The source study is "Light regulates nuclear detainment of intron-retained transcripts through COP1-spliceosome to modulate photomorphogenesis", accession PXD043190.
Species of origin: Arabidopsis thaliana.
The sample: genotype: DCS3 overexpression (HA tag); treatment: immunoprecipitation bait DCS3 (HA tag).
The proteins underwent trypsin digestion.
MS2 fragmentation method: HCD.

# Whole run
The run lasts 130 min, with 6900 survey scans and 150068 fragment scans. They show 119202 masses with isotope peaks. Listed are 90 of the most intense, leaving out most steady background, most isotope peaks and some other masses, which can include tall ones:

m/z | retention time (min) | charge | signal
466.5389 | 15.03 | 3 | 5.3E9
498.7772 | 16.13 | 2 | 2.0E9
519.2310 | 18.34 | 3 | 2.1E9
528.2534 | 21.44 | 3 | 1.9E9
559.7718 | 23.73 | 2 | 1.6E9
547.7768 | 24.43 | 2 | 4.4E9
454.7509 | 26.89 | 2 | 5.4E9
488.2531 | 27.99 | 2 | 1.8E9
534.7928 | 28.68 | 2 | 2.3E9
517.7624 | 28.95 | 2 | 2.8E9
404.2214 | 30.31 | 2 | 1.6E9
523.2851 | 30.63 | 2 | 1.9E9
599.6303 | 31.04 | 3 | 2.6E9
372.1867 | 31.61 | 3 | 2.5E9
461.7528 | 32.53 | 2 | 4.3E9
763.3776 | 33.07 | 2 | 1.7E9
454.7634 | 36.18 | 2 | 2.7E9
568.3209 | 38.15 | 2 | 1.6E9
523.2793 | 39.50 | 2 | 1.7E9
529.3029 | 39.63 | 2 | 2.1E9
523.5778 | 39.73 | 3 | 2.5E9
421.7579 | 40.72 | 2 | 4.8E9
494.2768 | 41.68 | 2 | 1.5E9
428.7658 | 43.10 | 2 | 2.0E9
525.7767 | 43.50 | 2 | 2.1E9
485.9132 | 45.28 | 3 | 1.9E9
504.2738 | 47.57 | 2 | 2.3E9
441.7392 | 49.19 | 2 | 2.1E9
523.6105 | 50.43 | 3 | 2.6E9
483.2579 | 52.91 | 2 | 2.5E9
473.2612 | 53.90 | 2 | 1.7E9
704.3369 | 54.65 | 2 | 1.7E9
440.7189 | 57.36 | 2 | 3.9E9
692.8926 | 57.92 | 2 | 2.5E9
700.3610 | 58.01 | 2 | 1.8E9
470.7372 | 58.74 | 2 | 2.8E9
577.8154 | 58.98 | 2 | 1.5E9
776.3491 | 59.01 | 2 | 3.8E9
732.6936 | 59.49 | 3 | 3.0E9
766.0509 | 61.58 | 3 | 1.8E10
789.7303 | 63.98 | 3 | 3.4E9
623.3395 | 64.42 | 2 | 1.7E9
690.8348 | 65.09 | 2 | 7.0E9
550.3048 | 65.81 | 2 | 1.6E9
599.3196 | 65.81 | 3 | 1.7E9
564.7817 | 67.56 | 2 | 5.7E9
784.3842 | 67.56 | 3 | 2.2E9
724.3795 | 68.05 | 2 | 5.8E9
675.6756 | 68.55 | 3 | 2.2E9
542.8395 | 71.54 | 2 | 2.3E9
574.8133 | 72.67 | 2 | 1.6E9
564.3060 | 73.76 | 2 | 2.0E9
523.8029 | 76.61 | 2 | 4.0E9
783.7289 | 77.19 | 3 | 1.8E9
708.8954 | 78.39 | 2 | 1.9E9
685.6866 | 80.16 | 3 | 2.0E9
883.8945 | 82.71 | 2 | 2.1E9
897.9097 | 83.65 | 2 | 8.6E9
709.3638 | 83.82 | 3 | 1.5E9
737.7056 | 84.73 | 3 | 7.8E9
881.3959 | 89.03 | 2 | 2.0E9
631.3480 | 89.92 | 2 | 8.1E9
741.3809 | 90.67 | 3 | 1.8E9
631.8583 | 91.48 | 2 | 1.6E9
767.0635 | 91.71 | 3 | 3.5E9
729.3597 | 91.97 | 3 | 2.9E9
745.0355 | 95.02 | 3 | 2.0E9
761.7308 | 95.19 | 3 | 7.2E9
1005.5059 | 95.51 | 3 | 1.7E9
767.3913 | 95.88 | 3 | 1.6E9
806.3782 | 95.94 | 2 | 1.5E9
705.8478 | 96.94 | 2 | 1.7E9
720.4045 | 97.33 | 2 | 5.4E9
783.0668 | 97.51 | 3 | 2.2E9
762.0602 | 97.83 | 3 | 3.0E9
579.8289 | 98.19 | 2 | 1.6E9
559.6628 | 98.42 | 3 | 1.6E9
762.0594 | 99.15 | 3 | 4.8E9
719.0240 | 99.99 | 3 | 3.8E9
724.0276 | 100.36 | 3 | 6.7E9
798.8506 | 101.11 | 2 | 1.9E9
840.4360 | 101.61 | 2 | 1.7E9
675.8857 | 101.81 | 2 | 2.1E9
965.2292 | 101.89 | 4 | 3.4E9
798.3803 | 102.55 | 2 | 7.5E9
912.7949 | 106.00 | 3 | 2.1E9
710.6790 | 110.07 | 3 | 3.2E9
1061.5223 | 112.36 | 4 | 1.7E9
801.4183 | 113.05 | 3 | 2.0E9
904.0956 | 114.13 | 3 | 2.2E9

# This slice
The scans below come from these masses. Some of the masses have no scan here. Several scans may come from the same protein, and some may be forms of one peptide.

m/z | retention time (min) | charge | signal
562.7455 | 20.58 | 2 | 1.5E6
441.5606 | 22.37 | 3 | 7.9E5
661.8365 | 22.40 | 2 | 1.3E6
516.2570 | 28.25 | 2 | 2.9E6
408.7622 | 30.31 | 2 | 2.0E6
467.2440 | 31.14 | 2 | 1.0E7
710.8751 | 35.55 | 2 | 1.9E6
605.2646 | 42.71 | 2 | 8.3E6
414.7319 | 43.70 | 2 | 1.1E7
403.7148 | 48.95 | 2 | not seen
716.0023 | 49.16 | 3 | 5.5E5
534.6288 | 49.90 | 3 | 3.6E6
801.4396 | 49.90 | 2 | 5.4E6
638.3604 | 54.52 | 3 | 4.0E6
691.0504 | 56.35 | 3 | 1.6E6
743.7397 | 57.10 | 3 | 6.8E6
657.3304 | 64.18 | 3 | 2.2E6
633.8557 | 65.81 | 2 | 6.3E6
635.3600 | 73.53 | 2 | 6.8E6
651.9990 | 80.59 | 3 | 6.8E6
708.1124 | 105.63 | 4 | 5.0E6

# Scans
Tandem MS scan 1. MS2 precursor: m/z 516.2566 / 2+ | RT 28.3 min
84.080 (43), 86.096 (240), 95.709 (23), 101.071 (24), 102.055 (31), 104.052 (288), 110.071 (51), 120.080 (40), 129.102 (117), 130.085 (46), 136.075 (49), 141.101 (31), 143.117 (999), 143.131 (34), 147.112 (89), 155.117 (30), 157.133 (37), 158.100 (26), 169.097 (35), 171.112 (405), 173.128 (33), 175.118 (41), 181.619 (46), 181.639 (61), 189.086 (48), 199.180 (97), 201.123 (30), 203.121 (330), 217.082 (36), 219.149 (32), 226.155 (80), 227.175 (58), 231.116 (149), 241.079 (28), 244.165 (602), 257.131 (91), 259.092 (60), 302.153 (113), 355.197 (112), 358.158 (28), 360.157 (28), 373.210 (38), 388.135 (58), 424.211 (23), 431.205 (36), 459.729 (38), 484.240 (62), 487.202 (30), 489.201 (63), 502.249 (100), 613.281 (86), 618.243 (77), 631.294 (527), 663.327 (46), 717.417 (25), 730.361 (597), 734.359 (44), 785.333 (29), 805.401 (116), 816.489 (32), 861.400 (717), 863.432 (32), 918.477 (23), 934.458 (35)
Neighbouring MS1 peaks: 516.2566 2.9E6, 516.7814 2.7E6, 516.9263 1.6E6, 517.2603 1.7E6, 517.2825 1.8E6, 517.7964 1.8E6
Rank 1: AVMVEEEPK
ID confidence: 0.99
Fragment ions: immonium K-NH3 = 84.080, immonium E = 102.055, immonium M = 104.052, y_1-H2O = 129.102, y_1-NH3 = 130.085, a_2 = 143.117, y_1 = 147.112, b_2 = 171.112, int. VM-CO = 203.121, y_2-H2O = 226.155, int. VM = 231.116, int. EE-H2O = 241.079, y_2 = 244.165, int. EE = 259.092, b_3 = 302.153, y_3-H2O = 355.197, int. VEE = 358.158, int. MVE = 360.157, y_3 = 373.210, int. EEE = 388.135, y_7++ = 431.205, y_4-H2O = 484.240, int. VEEE = 487.202, int. MVEE = 489.201, y_4 = 502.249, y_5-H2O = 613.281, y_5 = 631.294, y_6 = 730.361, y_7 = 861.400

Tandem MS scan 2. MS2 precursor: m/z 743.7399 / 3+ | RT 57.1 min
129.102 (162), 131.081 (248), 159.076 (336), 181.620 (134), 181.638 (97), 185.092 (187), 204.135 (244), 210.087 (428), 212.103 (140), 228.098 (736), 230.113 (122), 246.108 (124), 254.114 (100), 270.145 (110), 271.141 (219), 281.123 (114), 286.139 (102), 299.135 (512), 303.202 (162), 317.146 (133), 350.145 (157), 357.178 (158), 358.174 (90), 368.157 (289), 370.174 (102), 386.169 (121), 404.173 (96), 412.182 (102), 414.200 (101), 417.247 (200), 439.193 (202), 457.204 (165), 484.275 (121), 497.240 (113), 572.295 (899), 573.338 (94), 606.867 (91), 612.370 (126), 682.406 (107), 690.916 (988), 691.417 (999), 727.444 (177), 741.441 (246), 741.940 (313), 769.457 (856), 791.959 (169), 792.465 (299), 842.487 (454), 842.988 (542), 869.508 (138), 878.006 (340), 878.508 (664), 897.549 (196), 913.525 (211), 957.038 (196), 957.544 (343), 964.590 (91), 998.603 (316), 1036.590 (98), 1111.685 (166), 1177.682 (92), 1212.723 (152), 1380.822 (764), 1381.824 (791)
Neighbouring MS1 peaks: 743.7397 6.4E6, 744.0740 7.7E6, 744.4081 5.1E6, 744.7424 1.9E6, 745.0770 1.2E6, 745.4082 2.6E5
Rank 1: ASSASAATTTPATLTKPVGVNVGK
ID confidence: 0.99
Fragment ions: y_1-H2O = 129.102, a_2 = 131.081, b_2 = 159.076, y_2 = 204.135, int. ASA-H2O = 212.103, b_3-H2O = 228.098, int. ASA = 230.113, b_3 = 246.108, int. TPA = 270.145, int. GVN = 271.141, b_4-H2O = 299.135, y_3 = 303.202, b_4 = 317.146, b_5-H2O = 386.169, b_5 = 404.173, y_4 = 417.247, b_6-H2O = 457.204, int. PATLT = 484.275, y_6 = 573.338, y_12++ = 606.867, int. PATLTK = 612.370, y_14-NH3++ = 682.406, y_14++ = 690.916, y_14++ isotope = 691.417, y_15++ = 741.441, y_15++ isotope = 741.940, y_8 = 769.457, y_16++ = 791.959, y_16++ isotope = 792.465, y_17++ = 842.487, y_17++ isotope = 842.988, y_18++ = 878.006, y_18++ isotope = 878.508, y_9 = 897.549, y_19++ = 913.525, y_20++ = 957.038, y_20++ isotope = 957.544, y_10 = 998.603, y_11 = 1111.685, y_12 = 1212.723, y_14 = 1380.822, y_14 isotope = 1381.824

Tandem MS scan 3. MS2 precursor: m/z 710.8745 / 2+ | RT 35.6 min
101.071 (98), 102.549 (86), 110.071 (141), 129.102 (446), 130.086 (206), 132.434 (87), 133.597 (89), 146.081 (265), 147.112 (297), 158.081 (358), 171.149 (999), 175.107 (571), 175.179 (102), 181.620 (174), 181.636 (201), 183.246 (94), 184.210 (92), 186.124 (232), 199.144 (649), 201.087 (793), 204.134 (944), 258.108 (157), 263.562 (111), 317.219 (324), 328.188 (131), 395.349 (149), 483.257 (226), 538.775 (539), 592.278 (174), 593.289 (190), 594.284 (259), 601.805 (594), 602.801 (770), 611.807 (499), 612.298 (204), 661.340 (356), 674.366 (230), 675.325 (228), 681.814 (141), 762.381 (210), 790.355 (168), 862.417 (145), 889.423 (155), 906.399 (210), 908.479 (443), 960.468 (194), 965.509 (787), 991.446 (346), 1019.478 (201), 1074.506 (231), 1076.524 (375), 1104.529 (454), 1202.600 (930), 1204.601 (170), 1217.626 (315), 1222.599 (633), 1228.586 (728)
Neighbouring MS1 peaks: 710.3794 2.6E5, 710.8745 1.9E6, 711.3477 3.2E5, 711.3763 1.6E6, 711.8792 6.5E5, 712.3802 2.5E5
Rank 1: VVEQGPHDELLGK
ID confidence: 0.99
Fragment ions: immonium Q = 101.071, immonium H = 110.071, y_1-H2O = 129.102, y_1-NH3 = 130.086, y_1 = 147.112, a_2 = 171.149, y_2-H2O = 186.124, b_2 = 199.144, y_2 = 204.134, int. EQ = 258.108, y_3 = 317.219, b_3 = 328.188, y_9++ = 483.257, y_10-NH3++ = 538.775, b_6-NH3 = 593.289, y_11-H2O++ = 602.801, y_11++ = 611.807, y_12++ = 661.340, y_6 = 674.366, b_8 = 862.417, y_8 = 908.479, y_9 = 965.509, b_9 = 991.446, y_10-NH3 = 1076.524, b_10 = 1104.529, y_11-H2O = 1204.601, b_11 = 1217.626, y_11 = 1222.599

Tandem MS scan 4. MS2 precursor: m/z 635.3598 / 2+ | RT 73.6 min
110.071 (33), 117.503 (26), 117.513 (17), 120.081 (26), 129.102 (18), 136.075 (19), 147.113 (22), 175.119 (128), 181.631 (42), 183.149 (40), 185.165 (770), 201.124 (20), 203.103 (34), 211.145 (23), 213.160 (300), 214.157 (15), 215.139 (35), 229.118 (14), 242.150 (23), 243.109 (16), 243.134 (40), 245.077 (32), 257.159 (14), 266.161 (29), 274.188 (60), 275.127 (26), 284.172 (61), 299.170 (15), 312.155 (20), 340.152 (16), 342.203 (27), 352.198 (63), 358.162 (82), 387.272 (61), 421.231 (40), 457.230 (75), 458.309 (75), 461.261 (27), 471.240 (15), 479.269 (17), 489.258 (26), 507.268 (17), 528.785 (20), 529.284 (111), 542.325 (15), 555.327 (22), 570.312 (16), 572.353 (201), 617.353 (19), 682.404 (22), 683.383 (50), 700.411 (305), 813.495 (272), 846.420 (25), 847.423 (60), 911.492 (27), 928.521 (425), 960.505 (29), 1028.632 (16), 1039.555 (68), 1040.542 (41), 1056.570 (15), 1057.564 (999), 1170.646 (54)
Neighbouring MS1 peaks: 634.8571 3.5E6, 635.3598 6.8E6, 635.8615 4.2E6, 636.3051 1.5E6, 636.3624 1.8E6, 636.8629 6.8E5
Rank 1: VIEDLQNALVR
ID confidence: 0.99
Fragment ions: y_1 = 175.119, a_2 = 185.165, int. DL-CO = 201.124, b_2 = 213.160, int. LQ-CO = 214.157, int. IE-CO = 215.139, int. DL = 229.118, int. LQ = 242.150, int. QN = 243.109, int. IE = 243.134, int. ED = 245.077, y_2-NH3 = 257.159, y_2 = 274.188, int. NAL = 299.170, int. IED-H2O = 340.152, b_3 = 342.203, int. IED = 358.162, y_3 = 387.272, b_4 = 457.230, y_4 = 458.309, y_9++ = 529.284, y_5-NH3 = 555.327, b_5 = 570.312, y_5 = 572.353, y_6-NH3 = 683.383, y_6 = 700.411, y_7 = 813.495, y_8-NH3 = 911.492, y_8 = 928.521, y_9-H2O = 1039.555, y_9-NH3 = 1040.542, y_9 = 1057.564, y_10 = 1170.646

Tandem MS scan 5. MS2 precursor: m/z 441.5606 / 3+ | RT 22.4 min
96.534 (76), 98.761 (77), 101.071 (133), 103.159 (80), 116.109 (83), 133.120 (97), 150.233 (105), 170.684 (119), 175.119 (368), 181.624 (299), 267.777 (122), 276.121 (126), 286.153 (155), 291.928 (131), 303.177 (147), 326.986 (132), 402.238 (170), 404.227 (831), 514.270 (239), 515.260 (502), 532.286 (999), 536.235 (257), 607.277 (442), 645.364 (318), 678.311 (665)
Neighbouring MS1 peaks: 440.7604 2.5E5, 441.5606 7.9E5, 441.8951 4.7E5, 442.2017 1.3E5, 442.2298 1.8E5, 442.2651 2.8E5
Rank 1: KYEDAALQTQR
ID confidence: 0.99
Fragment ions: immonium Q = 101.071, y_1 = 175.119, y_2-NH3 = 286.153, y_2 = 303.177, y_3 = 404.227, y_4-H2O = 514.270, y_4-NH3 = 515.260, y_4 = 532.286, b_4 = 536.235, b_5 = 607.277, y_5 = 645.364, b_6 = 678.311

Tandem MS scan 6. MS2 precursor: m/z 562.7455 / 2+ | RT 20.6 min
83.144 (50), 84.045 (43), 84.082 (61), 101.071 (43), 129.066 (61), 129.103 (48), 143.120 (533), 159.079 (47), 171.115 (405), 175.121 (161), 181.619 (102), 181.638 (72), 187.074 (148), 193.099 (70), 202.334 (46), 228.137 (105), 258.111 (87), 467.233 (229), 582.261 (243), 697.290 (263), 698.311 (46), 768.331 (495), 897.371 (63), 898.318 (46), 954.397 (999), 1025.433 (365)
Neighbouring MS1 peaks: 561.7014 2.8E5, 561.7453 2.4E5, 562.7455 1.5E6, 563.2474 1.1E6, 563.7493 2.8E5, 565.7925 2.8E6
Rank 1: VAGEADDYER
ID confidence: 0.99
Fragment ions: immonium E-H2O = 84.045, int. AG-CO = 101.071, int. AG = 129.066, a_2 = 143.120, int. GE-CO = 159.079, b_2 = 171.115, y_1 = 175.121, int. GE = 187.074, b_3 = 228.137, int. AGE = 258.111, y_3 = 467.233, y_4 = 582.261, y_5 = 697.290, y_6 = 768.331, y_7 = 897.371, y_8 = 954.397, y_9 = 1025.433

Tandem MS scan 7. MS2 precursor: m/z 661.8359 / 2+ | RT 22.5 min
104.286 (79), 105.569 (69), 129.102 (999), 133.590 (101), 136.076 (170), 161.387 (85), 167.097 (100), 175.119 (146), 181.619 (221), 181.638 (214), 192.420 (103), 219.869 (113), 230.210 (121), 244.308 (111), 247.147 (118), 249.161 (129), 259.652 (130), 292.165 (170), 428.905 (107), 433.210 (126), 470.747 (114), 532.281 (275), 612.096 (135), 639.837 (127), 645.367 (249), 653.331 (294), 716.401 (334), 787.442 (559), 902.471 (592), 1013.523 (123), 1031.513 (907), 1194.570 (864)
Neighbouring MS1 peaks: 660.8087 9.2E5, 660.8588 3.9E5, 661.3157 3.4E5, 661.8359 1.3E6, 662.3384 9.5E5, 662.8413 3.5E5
Same neutral mass as scan 5, at another charge and at about the same time. Recurring here: that scan's y_1, y_4 and y_5.
Rank 1: KYEDAALQTQR
ID confidence: 0.99
Fragment ions: immonium Y = 136.076, y_1 = 175.119, b_2 = 292.165, y_4 = 532.281, y_5 = 645.367, precursor-NH3++ = 653.331, y_6 = 716.401, y_7 = 787.442, y_8 = 902.471, y_9 = 1031.513, y_10 = 1194.570

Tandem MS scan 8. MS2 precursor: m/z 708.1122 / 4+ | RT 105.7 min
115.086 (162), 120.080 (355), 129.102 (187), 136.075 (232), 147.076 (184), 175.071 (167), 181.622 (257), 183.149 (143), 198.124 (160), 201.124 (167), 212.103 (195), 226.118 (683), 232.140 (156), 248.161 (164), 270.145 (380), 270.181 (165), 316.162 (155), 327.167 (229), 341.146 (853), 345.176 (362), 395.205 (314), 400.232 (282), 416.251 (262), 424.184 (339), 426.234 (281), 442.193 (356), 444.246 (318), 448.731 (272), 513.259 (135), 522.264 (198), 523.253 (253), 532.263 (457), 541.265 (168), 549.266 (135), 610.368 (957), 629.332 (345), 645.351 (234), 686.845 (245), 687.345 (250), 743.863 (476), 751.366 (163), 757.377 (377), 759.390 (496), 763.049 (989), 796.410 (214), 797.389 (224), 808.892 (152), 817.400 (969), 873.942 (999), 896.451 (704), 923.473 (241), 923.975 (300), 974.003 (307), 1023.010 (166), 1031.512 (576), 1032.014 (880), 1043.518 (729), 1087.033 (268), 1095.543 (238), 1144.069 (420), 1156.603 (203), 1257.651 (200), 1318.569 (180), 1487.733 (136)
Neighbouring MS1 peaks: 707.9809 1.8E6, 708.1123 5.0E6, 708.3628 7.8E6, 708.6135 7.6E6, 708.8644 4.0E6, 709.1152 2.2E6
Rank 1: SSIGVVPQDTVLFNDTIFHNIHYGR
ID confidence: 0.99
Fragment ions: immonium F = 120.080, immonium Y = 136.075, a_2 = 147.076, b_2 = 175.071, int. PQ-CO = 198.124, int. SI = 201.124, int. PQ = 226.118, y_2 = 232.140, b_3-H2O = 270.145, int. IGV = 270.181, b_4-H2O = 327.167, int. PQD = 341.146, b_4 = 345.176, y_3 = 395.205, a_5 = 416.251, b_5-H2O = 426.234, int. PQDT = 442.193, b_5 = 444.246, y_7++ = 448.731, y_8++ = 522.264, y_4 = 532.263, int. PQDTV = 541.265, y_10++ = 629.332, y_5 = 645.351, y_11++ = 686.845, y_11++ isotope = 687.345, y_12++ = 743.863, y_6 = 759.390, y_19+++ = 763.049, y_13-NH3++ = 808.892, y_13++ = 817.400, y_14++ = 873.942, y_7 = 896.451, y_15++ = 923.473, y_15++ isotope = 923.975, y_16++ = 974.003, y_17++ = 1031.512, y_17++ isotope = 1032.014, y_8 = 1043.518, y_18-NH3++ = 1087.033, y_18++ = 1095.543, y_19++ = 1144.069, y_9 = 1156.603, y_10 = 1257.651

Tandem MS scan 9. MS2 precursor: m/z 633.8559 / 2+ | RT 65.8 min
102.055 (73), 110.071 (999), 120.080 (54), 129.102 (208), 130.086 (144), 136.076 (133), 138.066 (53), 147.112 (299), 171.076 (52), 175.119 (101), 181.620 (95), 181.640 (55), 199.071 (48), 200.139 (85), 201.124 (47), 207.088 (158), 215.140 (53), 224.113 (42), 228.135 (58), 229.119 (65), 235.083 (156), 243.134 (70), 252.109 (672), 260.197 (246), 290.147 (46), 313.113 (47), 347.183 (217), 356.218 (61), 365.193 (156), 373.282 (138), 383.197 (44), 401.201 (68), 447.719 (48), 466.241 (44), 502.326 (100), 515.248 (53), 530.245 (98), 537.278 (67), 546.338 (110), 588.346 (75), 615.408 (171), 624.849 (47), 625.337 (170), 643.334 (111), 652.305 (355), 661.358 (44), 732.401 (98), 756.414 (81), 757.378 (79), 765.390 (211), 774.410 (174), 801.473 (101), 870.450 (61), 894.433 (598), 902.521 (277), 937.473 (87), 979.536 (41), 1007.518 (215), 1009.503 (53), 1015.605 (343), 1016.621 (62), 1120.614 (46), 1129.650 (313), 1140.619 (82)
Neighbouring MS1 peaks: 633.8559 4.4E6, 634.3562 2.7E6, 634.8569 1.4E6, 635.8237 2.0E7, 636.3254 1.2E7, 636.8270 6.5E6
Rank 1: HNITADIELIK
ID confidence: 0.99
Fragment ions: immonium E = 102.055, immonium H = 110.071, y_1-H2O = 129.102, y_1-NH3 = 130.086, y_1 = 147.112, int. NI-CO = 200.139, int. DI-CO = 201.124, int. IT = 215.140, a_2 = 224.113, int. NI = 228.135, int. DI = 229.119, b_2-NH3 = 235.083, int. IE = 243.134, b_2 = 252.109, y_2 = 260.197, b_3-H2O = 347.183, int. IEL = 356.218, b_3 = 365.193, y_3 = 373.282, b_7++ = 383.197, int. ITAD = 401.201, b_8++ = 447.719, b_4 = 466.241, y_4 = 502.326, b_5 = 537.278, y_5 = 615.408, precursor-H2O++ = 624.849, b_6 = 652.305, b_7 = 765.390, y_7 = 801.473, b_8 = 894.433, y_8 = 902.521, b_9 = 1007.518, y_9 = 1015.605, y_10 = 1129.650

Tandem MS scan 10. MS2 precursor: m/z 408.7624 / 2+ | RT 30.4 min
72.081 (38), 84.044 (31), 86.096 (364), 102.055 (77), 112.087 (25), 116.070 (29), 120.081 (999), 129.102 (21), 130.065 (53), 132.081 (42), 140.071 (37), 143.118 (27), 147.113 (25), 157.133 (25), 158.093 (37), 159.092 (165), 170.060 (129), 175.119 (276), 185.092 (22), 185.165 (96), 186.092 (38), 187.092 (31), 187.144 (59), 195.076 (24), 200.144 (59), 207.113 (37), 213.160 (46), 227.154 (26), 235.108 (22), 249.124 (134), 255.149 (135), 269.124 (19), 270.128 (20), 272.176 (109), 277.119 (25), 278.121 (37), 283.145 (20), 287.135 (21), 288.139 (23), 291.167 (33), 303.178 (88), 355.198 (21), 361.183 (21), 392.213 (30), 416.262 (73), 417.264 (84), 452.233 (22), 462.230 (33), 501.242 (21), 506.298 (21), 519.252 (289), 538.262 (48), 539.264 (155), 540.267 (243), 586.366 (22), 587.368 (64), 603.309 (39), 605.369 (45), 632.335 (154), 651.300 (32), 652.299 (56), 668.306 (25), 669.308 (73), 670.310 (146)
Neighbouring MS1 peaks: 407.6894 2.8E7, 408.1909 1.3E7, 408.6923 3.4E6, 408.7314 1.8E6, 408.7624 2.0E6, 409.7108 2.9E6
Rank 1: IVVITSGK
ID confidence: 0.35
Fragment ions: immonium V = 72.081, immonium L/I = 86.096, y_1-H2O = 129.102, y_1 = 147.113, a_2 = 185.165, b_2 = 213.160, y_3 = 291.167, y_4 = 392.213, y_6-H2O = 586.366

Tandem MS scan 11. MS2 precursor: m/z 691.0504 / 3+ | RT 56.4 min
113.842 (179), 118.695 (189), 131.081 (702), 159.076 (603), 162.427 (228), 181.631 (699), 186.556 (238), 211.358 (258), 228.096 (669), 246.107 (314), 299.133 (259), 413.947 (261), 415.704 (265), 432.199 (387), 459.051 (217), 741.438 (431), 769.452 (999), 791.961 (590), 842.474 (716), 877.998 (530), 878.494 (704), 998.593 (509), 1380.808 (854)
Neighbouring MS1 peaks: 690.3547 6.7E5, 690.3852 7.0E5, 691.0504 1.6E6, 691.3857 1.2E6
Compared with scan 2, this peptide measures about 158.07 Da lighter. Shared peaks include that scan's y_8, y_10, y_14, y_15++, y_16++, y_17++ and y_18++. Moved by the same mass: that scan's b_4 to 159.076 (b_2 here), b_5 to 246.107 (b_3 here).
Rank 1: SASAATTTPATLTKPVGVNVGK
ID confidence: 0.90
Fragment ions: a_2 = 131.081, b_2 = 159.076, b_3-H2O = 228.096, b_3 = 246.107, b_4-H2O = 299.133, y_15++ = 741.438, y_8 = 769.452, y_16++ = 791.961, y_17++ = 842.474, y_18++ = 877.998, y_18++ isotope = 878.494, y_10 = 998.593, y_14 = 1380.808

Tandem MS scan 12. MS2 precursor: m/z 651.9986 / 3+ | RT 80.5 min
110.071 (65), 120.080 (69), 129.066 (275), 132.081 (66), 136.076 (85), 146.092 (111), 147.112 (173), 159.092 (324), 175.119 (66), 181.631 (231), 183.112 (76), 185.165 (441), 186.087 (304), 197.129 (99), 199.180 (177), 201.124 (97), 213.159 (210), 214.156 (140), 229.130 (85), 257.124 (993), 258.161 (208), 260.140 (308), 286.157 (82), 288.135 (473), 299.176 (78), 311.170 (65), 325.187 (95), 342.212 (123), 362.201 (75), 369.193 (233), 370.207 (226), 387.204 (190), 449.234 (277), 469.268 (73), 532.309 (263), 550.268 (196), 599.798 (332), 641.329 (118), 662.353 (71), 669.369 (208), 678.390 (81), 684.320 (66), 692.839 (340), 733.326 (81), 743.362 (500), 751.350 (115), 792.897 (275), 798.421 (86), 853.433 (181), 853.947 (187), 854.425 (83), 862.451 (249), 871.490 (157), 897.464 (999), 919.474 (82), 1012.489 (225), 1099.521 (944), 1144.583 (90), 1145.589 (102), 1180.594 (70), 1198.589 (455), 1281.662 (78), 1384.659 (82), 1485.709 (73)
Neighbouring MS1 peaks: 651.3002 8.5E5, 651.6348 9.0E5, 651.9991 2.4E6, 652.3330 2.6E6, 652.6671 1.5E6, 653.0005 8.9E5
Rank 1: AGQIVTWVSDPMHGNTIK
ID confidence: 0.99
Fragment ions: immonium H = 110.071, b_2 = 129.066, y_1 = 147.112, immonium W = 159.092, int. VT-H2O = 183.112, int. IV-CO = 185.165, int. GQ = 186.087, int. VT = 201.124, int. IV = 213.159, a_3 = 229.130, b_3 = 257.124, int. WV-CO = 258.161, int. TW-CO = 260.140, int. WV = 286.157, int. TW = 288.135, a_4 = 342.212, int. VTW-H2O = 369.193, b_4 = 370.207, int. VTW = 387.204, y_8++ = 449.234, y_5 = 532.309, y_10++ = 550.268, y_11++ = 599.798, y_6 = 669.369, y_12-NH3++ = 684.320, y_12++ = 692.839, y_13++ = 743.362, y_14++ = 792.897, y_8 = 897.464, y_9 = 1012.489, y_10 = 1099.521, y_11 = 1198.589, y_12 = 1384.659, y_13 = 1485.709

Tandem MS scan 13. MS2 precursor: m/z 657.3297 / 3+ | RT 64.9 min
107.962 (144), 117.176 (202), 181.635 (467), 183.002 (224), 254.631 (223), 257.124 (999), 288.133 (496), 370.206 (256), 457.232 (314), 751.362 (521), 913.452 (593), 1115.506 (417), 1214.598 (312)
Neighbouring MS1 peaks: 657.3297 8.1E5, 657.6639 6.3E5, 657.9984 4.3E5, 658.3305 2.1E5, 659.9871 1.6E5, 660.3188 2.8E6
Relative to scan 12, this peptide measures about 15.99 Da heavier. Shared peaks include scan 12's b_3 and b_4. Moved by the same mass, divided by the ion's charge: scan 12's y_8 to 913.452, y_8++ to 457.232, y_10 to 1115.506, y_11 to 1214.598, y_13++ to 751.362.
Rank 1: AGQIVTWVSDPM(+15.99)HGNTIK
ID confidence: 0.90
Fragment ions: b_3 = 257.124, int. TW = 288.133, b_4 = 370.206, y_8++ = 457.232, y_13++ = 751.362, y_8 = 913.452, y_10 = 1115.506, y_11 = 1214.598

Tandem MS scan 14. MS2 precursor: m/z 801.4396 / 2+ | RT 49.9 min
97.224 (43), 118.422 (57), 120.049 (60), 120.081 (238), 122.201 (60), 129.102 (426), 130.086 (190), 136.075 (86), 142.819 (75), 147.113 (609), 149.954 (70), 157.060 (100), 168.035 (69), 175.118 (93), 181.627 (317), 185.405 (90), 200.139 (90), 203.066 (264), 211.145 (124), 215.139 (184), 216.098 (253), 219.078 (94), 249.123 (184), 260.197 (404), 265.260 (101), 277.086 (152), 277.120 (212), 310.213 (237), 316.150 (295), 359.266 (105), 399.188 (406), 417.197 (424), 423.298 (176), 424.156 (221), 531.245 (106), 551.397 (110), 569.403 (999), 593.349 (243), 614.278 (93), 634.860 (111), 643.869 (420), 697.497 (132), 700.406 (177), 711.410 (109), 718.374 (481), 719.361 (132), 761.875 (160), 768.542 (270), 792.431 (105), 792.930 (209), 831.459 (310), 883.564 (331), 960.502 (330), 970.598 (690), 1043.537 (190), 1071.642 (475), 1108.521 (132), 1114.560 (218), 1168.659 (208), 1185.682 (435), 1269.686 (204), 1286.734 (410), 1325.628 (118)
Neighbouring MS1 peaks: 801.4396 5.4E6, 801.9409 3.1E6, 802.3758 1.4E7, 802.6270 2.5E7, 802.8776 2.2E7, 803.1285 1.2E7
Rank 1: SDITNTSDAKPLVLK
ID confidence: 0.99
Fragment ions: y_1-H2O = 129.102, y_1-NH3 = 130.086, y_1 = 147.113, int. AK = 200.139, b_2 = 203.066, int. PL = 211.145, int. IT = 215.139, int. TN = 216.098, y_2 = 260.197, int. PLV = 310.213, b_3 = 316.150, y_3 = 359.266, b_4-H2O = 399.188, b_4 = 417.197, int. PLVL = 423.298, b_5 = 531.245, y_5 = 569.403, y_11++ = 593.349, b_6-H2O = 614.278, y_12-H2O++ = 634.860, y_12++ = 643.869, y_6 = 697.497, y_13++ = 700.406, y_7 = 768.542, precursor-H2O++ = 792.431, precursor-NH3++ = 792.930, y_8 = 883.564, y_9 = 970.598, y_10 = 1071.642, y_11-NH3 = 1168.659, y_11 = 1185.682, y_12 = 1286.734

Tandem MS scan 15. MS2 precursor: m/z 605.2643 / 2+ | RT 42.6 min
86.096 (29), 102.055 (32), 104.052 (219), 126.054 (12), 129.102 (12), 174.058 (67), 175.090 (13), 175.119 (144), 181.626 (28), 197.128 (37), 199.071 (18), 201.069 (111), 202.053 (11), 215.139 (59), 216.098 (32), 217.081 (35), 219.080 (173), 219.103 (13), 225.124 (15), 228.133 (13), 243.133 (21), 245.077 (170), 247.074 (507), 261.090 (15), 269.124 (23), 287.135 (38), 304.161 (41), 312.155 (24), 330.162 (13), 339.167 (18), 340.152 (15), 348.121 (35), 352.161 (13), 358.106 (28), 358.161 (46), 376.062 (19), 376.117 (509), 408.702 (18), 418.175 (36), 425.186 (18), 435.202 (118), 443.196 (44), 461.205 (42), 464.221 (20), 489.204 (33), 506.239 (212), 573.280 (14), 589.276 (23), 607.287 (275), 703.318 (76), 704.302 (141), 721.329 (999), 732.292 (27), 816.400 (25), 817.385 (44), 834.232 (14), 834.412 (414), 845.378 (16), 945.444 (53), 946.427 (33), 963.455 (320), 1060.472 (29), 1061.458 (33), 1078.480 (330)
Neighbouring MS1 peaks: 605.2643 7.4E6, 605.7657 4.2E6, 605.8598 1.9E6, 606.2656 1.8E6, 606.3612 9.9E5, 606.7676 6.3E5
Rank 1: MDEINTAMER
ID confidence: 0.99
Fragment ions: immonium L/I = 86.096, immonium E = 102.055, immonium M = 104.052, y_1 = 175.119, int. EI-CO = 215.139, int. NT = 216.098, int. DE-CO = 217.081, a_2 = 219.080, int. EI-H2O = 225.124, int. IN = 228.133, int. EI = 243.133, int. DE = 245.077, b_2 = 247.074, int. ME = 261.090, y_2-NH3 = 287.135, y_2 = 304.161, int. DEI-H2O = 340.152, a_3 = 348.121, y_6-H2O++ = 352.161, b_3-H2O = 358.106, int. DEI = 358.161, b_3 = 376.117, y_7-H2O++ = 408.702, y_3-NH3 = 418.175, y_3 = 435.202, a_4 = 461.205, b_4 = 489.204, y_4 = 506.239, y_5-H2O = 589.276, y_5 = 607.287, y_6-H2O = 703.318, y_6 = 721.329, y_7-H2O = 816.400, y_7-NH3 = 817.385, y_7 = 834.412, y_8-H2O = 945.444, y_8-NH3 = 946.427, y_8 = 963.455, y_9-H2O = 1060.472, y_9-NH3 = 1061.458, y_9 = 1078.480

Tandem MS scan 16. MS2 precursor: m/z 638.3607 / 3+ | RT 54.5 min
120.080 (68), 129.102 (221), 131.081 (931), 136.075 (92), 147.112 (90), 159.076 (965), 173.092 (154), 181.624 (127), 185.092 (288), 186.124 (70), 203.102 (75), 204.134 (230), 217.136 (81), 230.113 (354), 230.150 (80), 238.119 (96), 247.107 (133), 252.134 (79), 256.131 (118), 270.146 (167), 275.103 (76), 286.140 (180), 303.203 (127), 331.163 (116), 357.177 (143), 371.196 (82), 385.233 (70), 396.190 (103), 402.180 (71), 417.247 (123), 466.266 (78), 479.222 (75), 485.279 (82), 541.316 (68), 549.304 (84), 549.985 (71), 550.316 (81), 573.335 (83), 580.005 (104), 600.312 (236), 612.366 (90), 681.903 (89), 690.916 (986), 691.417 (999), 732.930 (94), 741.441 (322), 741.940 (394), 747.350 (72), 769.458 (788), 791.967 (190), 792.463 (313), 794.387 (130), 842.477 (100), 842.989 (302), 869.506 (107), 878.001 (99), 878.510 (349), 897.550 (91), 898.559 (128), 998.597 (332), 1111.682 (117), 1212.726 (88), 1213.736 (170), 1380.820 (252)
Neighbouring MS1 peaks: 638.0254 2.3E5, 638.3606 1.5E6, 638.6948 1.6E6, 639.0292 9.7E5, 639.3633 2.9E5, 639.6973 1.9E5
Compared with scan 11, the neutral mass is about 158.07 Da lighter. Shared peaks include scan 11's b_2, y_8, y_10, y_14, y_15++, y_16++, y_17++ and y_18++.
Rank 1: SAATTTPATLTKPVGVNVGK
ID confidence: 0.99
Fragment ions: y_1-H2O = 129.102, a_2 = 131.081, y_1 = 147.112, b_2 = 159.076, int. AT = 173.092, int. TT-H2O = 185.092, y_2-H2O = 186.124, int. TT = 203.102, y_2 = 204.134, b_3 = 230.113, int. TK = 230.150, int. TPA-H2O = 252.134, int. TPA = 270.146, y_3 = 303.203, b_4 = 331.163, y_8++ = 385.233, y_4 = 417.247, y_6 = 573.335, y_14-H2O++ = 681.903, y_14++ = 690.916, y_14++ isotope = 691.417, y_15-NH3++ = 732.930, y_15++ = 741.441, y_15++ isotope = 741.940, y_8 = 769.458, y_16++ = 791.967, y_16++ isotope = 792.463, y_17++ = 842.477, y_18++ = 878.001, y_9 = 897.550, y_10 = 998.597, y_11 = 1111.682, y_12 = 1212.726, y_14 = 1380.820

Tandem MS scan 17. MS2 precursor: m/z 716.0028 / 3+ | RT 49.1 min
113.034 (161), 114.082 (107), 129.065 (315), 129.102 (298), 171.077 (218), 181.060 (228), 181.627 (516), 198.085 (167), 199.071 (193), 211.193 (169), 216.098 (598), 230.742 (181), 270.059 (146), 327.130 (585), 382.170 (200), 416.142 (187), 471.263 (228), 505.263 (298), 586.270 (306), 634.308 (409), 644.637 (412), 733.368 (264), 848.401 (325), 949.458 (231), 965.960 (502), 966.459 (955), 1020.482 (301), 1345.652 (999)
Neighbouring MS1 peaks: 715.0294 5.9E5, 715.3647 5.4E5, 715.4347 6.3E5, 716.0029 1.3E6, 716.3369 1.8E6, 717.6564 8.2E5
Rank 1: TNPDNMKPVEATDVESAAEK
ID confidence: 0.90
Fragment ions: y_1-H2O = 129.102, b_2-H2O = 198.085, b_2-NH3 = 199.071, b_2 = 216.098, int. NPD = 327.130, y_5 = 505.263, int. PDNMK = 586.270, y_6 = 634.308, y_7 = 733.368, y_8 = 848.401, y_9 = 949.458, y_18++ = 965.960, y_18++ isotope = 966.459, y_10 = 1020.482, y_13 = 1345.652

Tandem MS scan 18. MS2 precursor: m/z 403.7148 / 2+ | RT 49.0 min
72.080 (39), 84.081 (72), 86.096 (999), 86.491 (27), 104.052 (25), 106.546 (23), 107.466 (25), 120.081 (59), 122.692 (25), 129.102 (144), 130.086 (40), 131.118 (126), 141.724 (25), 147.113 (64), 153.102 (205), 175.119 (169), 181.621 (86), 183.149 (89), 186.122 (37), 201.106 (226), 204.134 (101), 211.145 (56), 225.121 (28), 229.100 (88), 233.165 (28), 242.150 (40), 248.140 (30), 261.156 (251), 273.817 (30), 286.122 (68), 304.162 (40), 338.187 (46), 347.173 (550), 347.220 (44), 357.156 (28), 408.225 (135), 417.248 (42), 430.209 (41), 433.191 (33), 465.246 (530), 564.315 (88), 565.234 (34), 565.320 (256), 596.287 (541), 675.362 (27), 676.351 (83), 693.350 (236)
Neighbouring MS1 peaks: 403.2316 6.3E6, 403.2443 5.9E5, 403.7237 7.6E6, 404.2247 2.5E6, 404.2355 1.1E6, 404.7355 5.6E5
Rank 1: LPMGFGGK
ID confidence: 0.99
Fragment ions: immonium K-NH3 = 84.081, immonium L/I = 86.096, immonium M = 104.052, immonium F = 120.081, y_1-H2O = 129.102, y_1-NH3 = 130.086, y_1 = 147.113, a_2 = 183.149, y_2-H2O = 186.122, int. PM-CO = 201.106, y_2 = 204.134, b_2 = 211.145, int. PM = 229.100, y_3 = 261.156, int. PMG = 286.122, y_7++ = 347.173, y_4 = 408.225, int. PMGF = 433.191, y_5 = 465.246, y_6 = 596.287

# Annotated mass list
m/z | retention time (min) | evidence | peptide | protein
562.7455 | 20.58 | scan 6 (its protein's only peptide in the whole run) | VAGEADDYER | hypothetical protein (A0A7G2ECK2) (rests on one peptide)
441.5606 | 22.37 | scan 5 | KYEDAALQTQR | ABCB25
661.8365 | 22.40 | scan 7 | KYEDAALQTQR | ABCB25
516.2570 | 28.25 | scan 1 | AVMVEEEPK | MIND1
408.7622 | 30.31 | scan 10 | IVVITSGK (only a guess) | MIND1, if the peptide is right
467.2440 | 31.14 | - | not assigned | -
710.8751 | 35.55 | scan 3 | VVEQGPHDELLGK | ABCB25
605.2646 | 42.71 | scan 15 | MDEINTAMER | CAD9
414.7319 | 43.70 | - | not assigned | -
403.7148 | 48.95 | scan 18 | LPMGFGGK | MIND1
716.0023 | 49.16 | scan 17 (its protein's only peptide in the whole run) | TNPDNMKPVEATDVESAAEK | At2g38480 (rests on one peptide)
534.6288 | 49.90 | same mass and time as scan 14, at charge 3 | SDITNTSDAKPLVLK | ABCB25
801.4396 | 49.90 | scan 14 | SDITNTSDAKPLVLK | ABCB25
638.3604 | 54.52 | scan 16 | SAATTTPATLTKPVGVNVGK | Phospho-2-dehydro-3-deoxyheptonate aldolase (Q9SK84)
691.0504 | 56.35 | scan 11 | SASAATTTPATLTKPVGVNVGK | Phospho-2-dehydro-3-deoxyheptonate aldolase (Q9SK84)
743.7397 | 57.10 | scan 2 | ASSASAATTTPATLTKPVGVNVGK | Phospho-2-dehydro-3-deoxyheptonate aldolase (Q9SK84)
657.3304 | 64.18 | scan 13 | AGQIVTWVSDPM(+15.99)HGNTIK | Phospho-2-dehydro-3-deoxyheptonate aldolase (Q9SK84)
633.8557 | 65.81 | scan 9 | HNITADIELIK | CAD9
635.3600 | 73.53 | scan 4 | VIEDLQNALVR | At1g16790 (Q6NQG3)
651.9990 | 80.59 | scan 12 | AGQIVTWVSDPMHGNTIK | Phospho-2-dehydro-3-deoxyheptonate aldolase (Q9SK84)
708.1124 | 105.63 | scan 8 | SSIGVVPQDTVLFNDTIFHNIHYGR | ABCB25

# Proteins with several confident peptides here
- Scans 1 and 18: 2 peptides of Septum site-determining protein minD homolog, chloroplastic (MIND1, Q9MBA2). These scans cover residues 151-158 and 308-316 of its 326 residues. Scan 10 may belong here too.
- Scans 2, 11, 12, 13 and 16: 4 peptides of Phospho-2-dehydro-3-deoxyheptonate aldolase (At1g22410, Q9SK84). These scans cover residues 49-72 and 411-428 of its 527 residues.
- Scans 3, 5, 7, 8 and 14: 4 peptides of ABC transporter B family member 25, mitochondrial (ABCB25, Q9LVM1). These scans cover residues 371-381, 461-475, 553-577 and 691-703 of its 728 residues.
- Scans 9 and 15: 2 peptides of Probable cinnamyl alcohol dehydrogenase 9 (CAD9, P42734). These scans cover residues 319-339 of its 360 residues.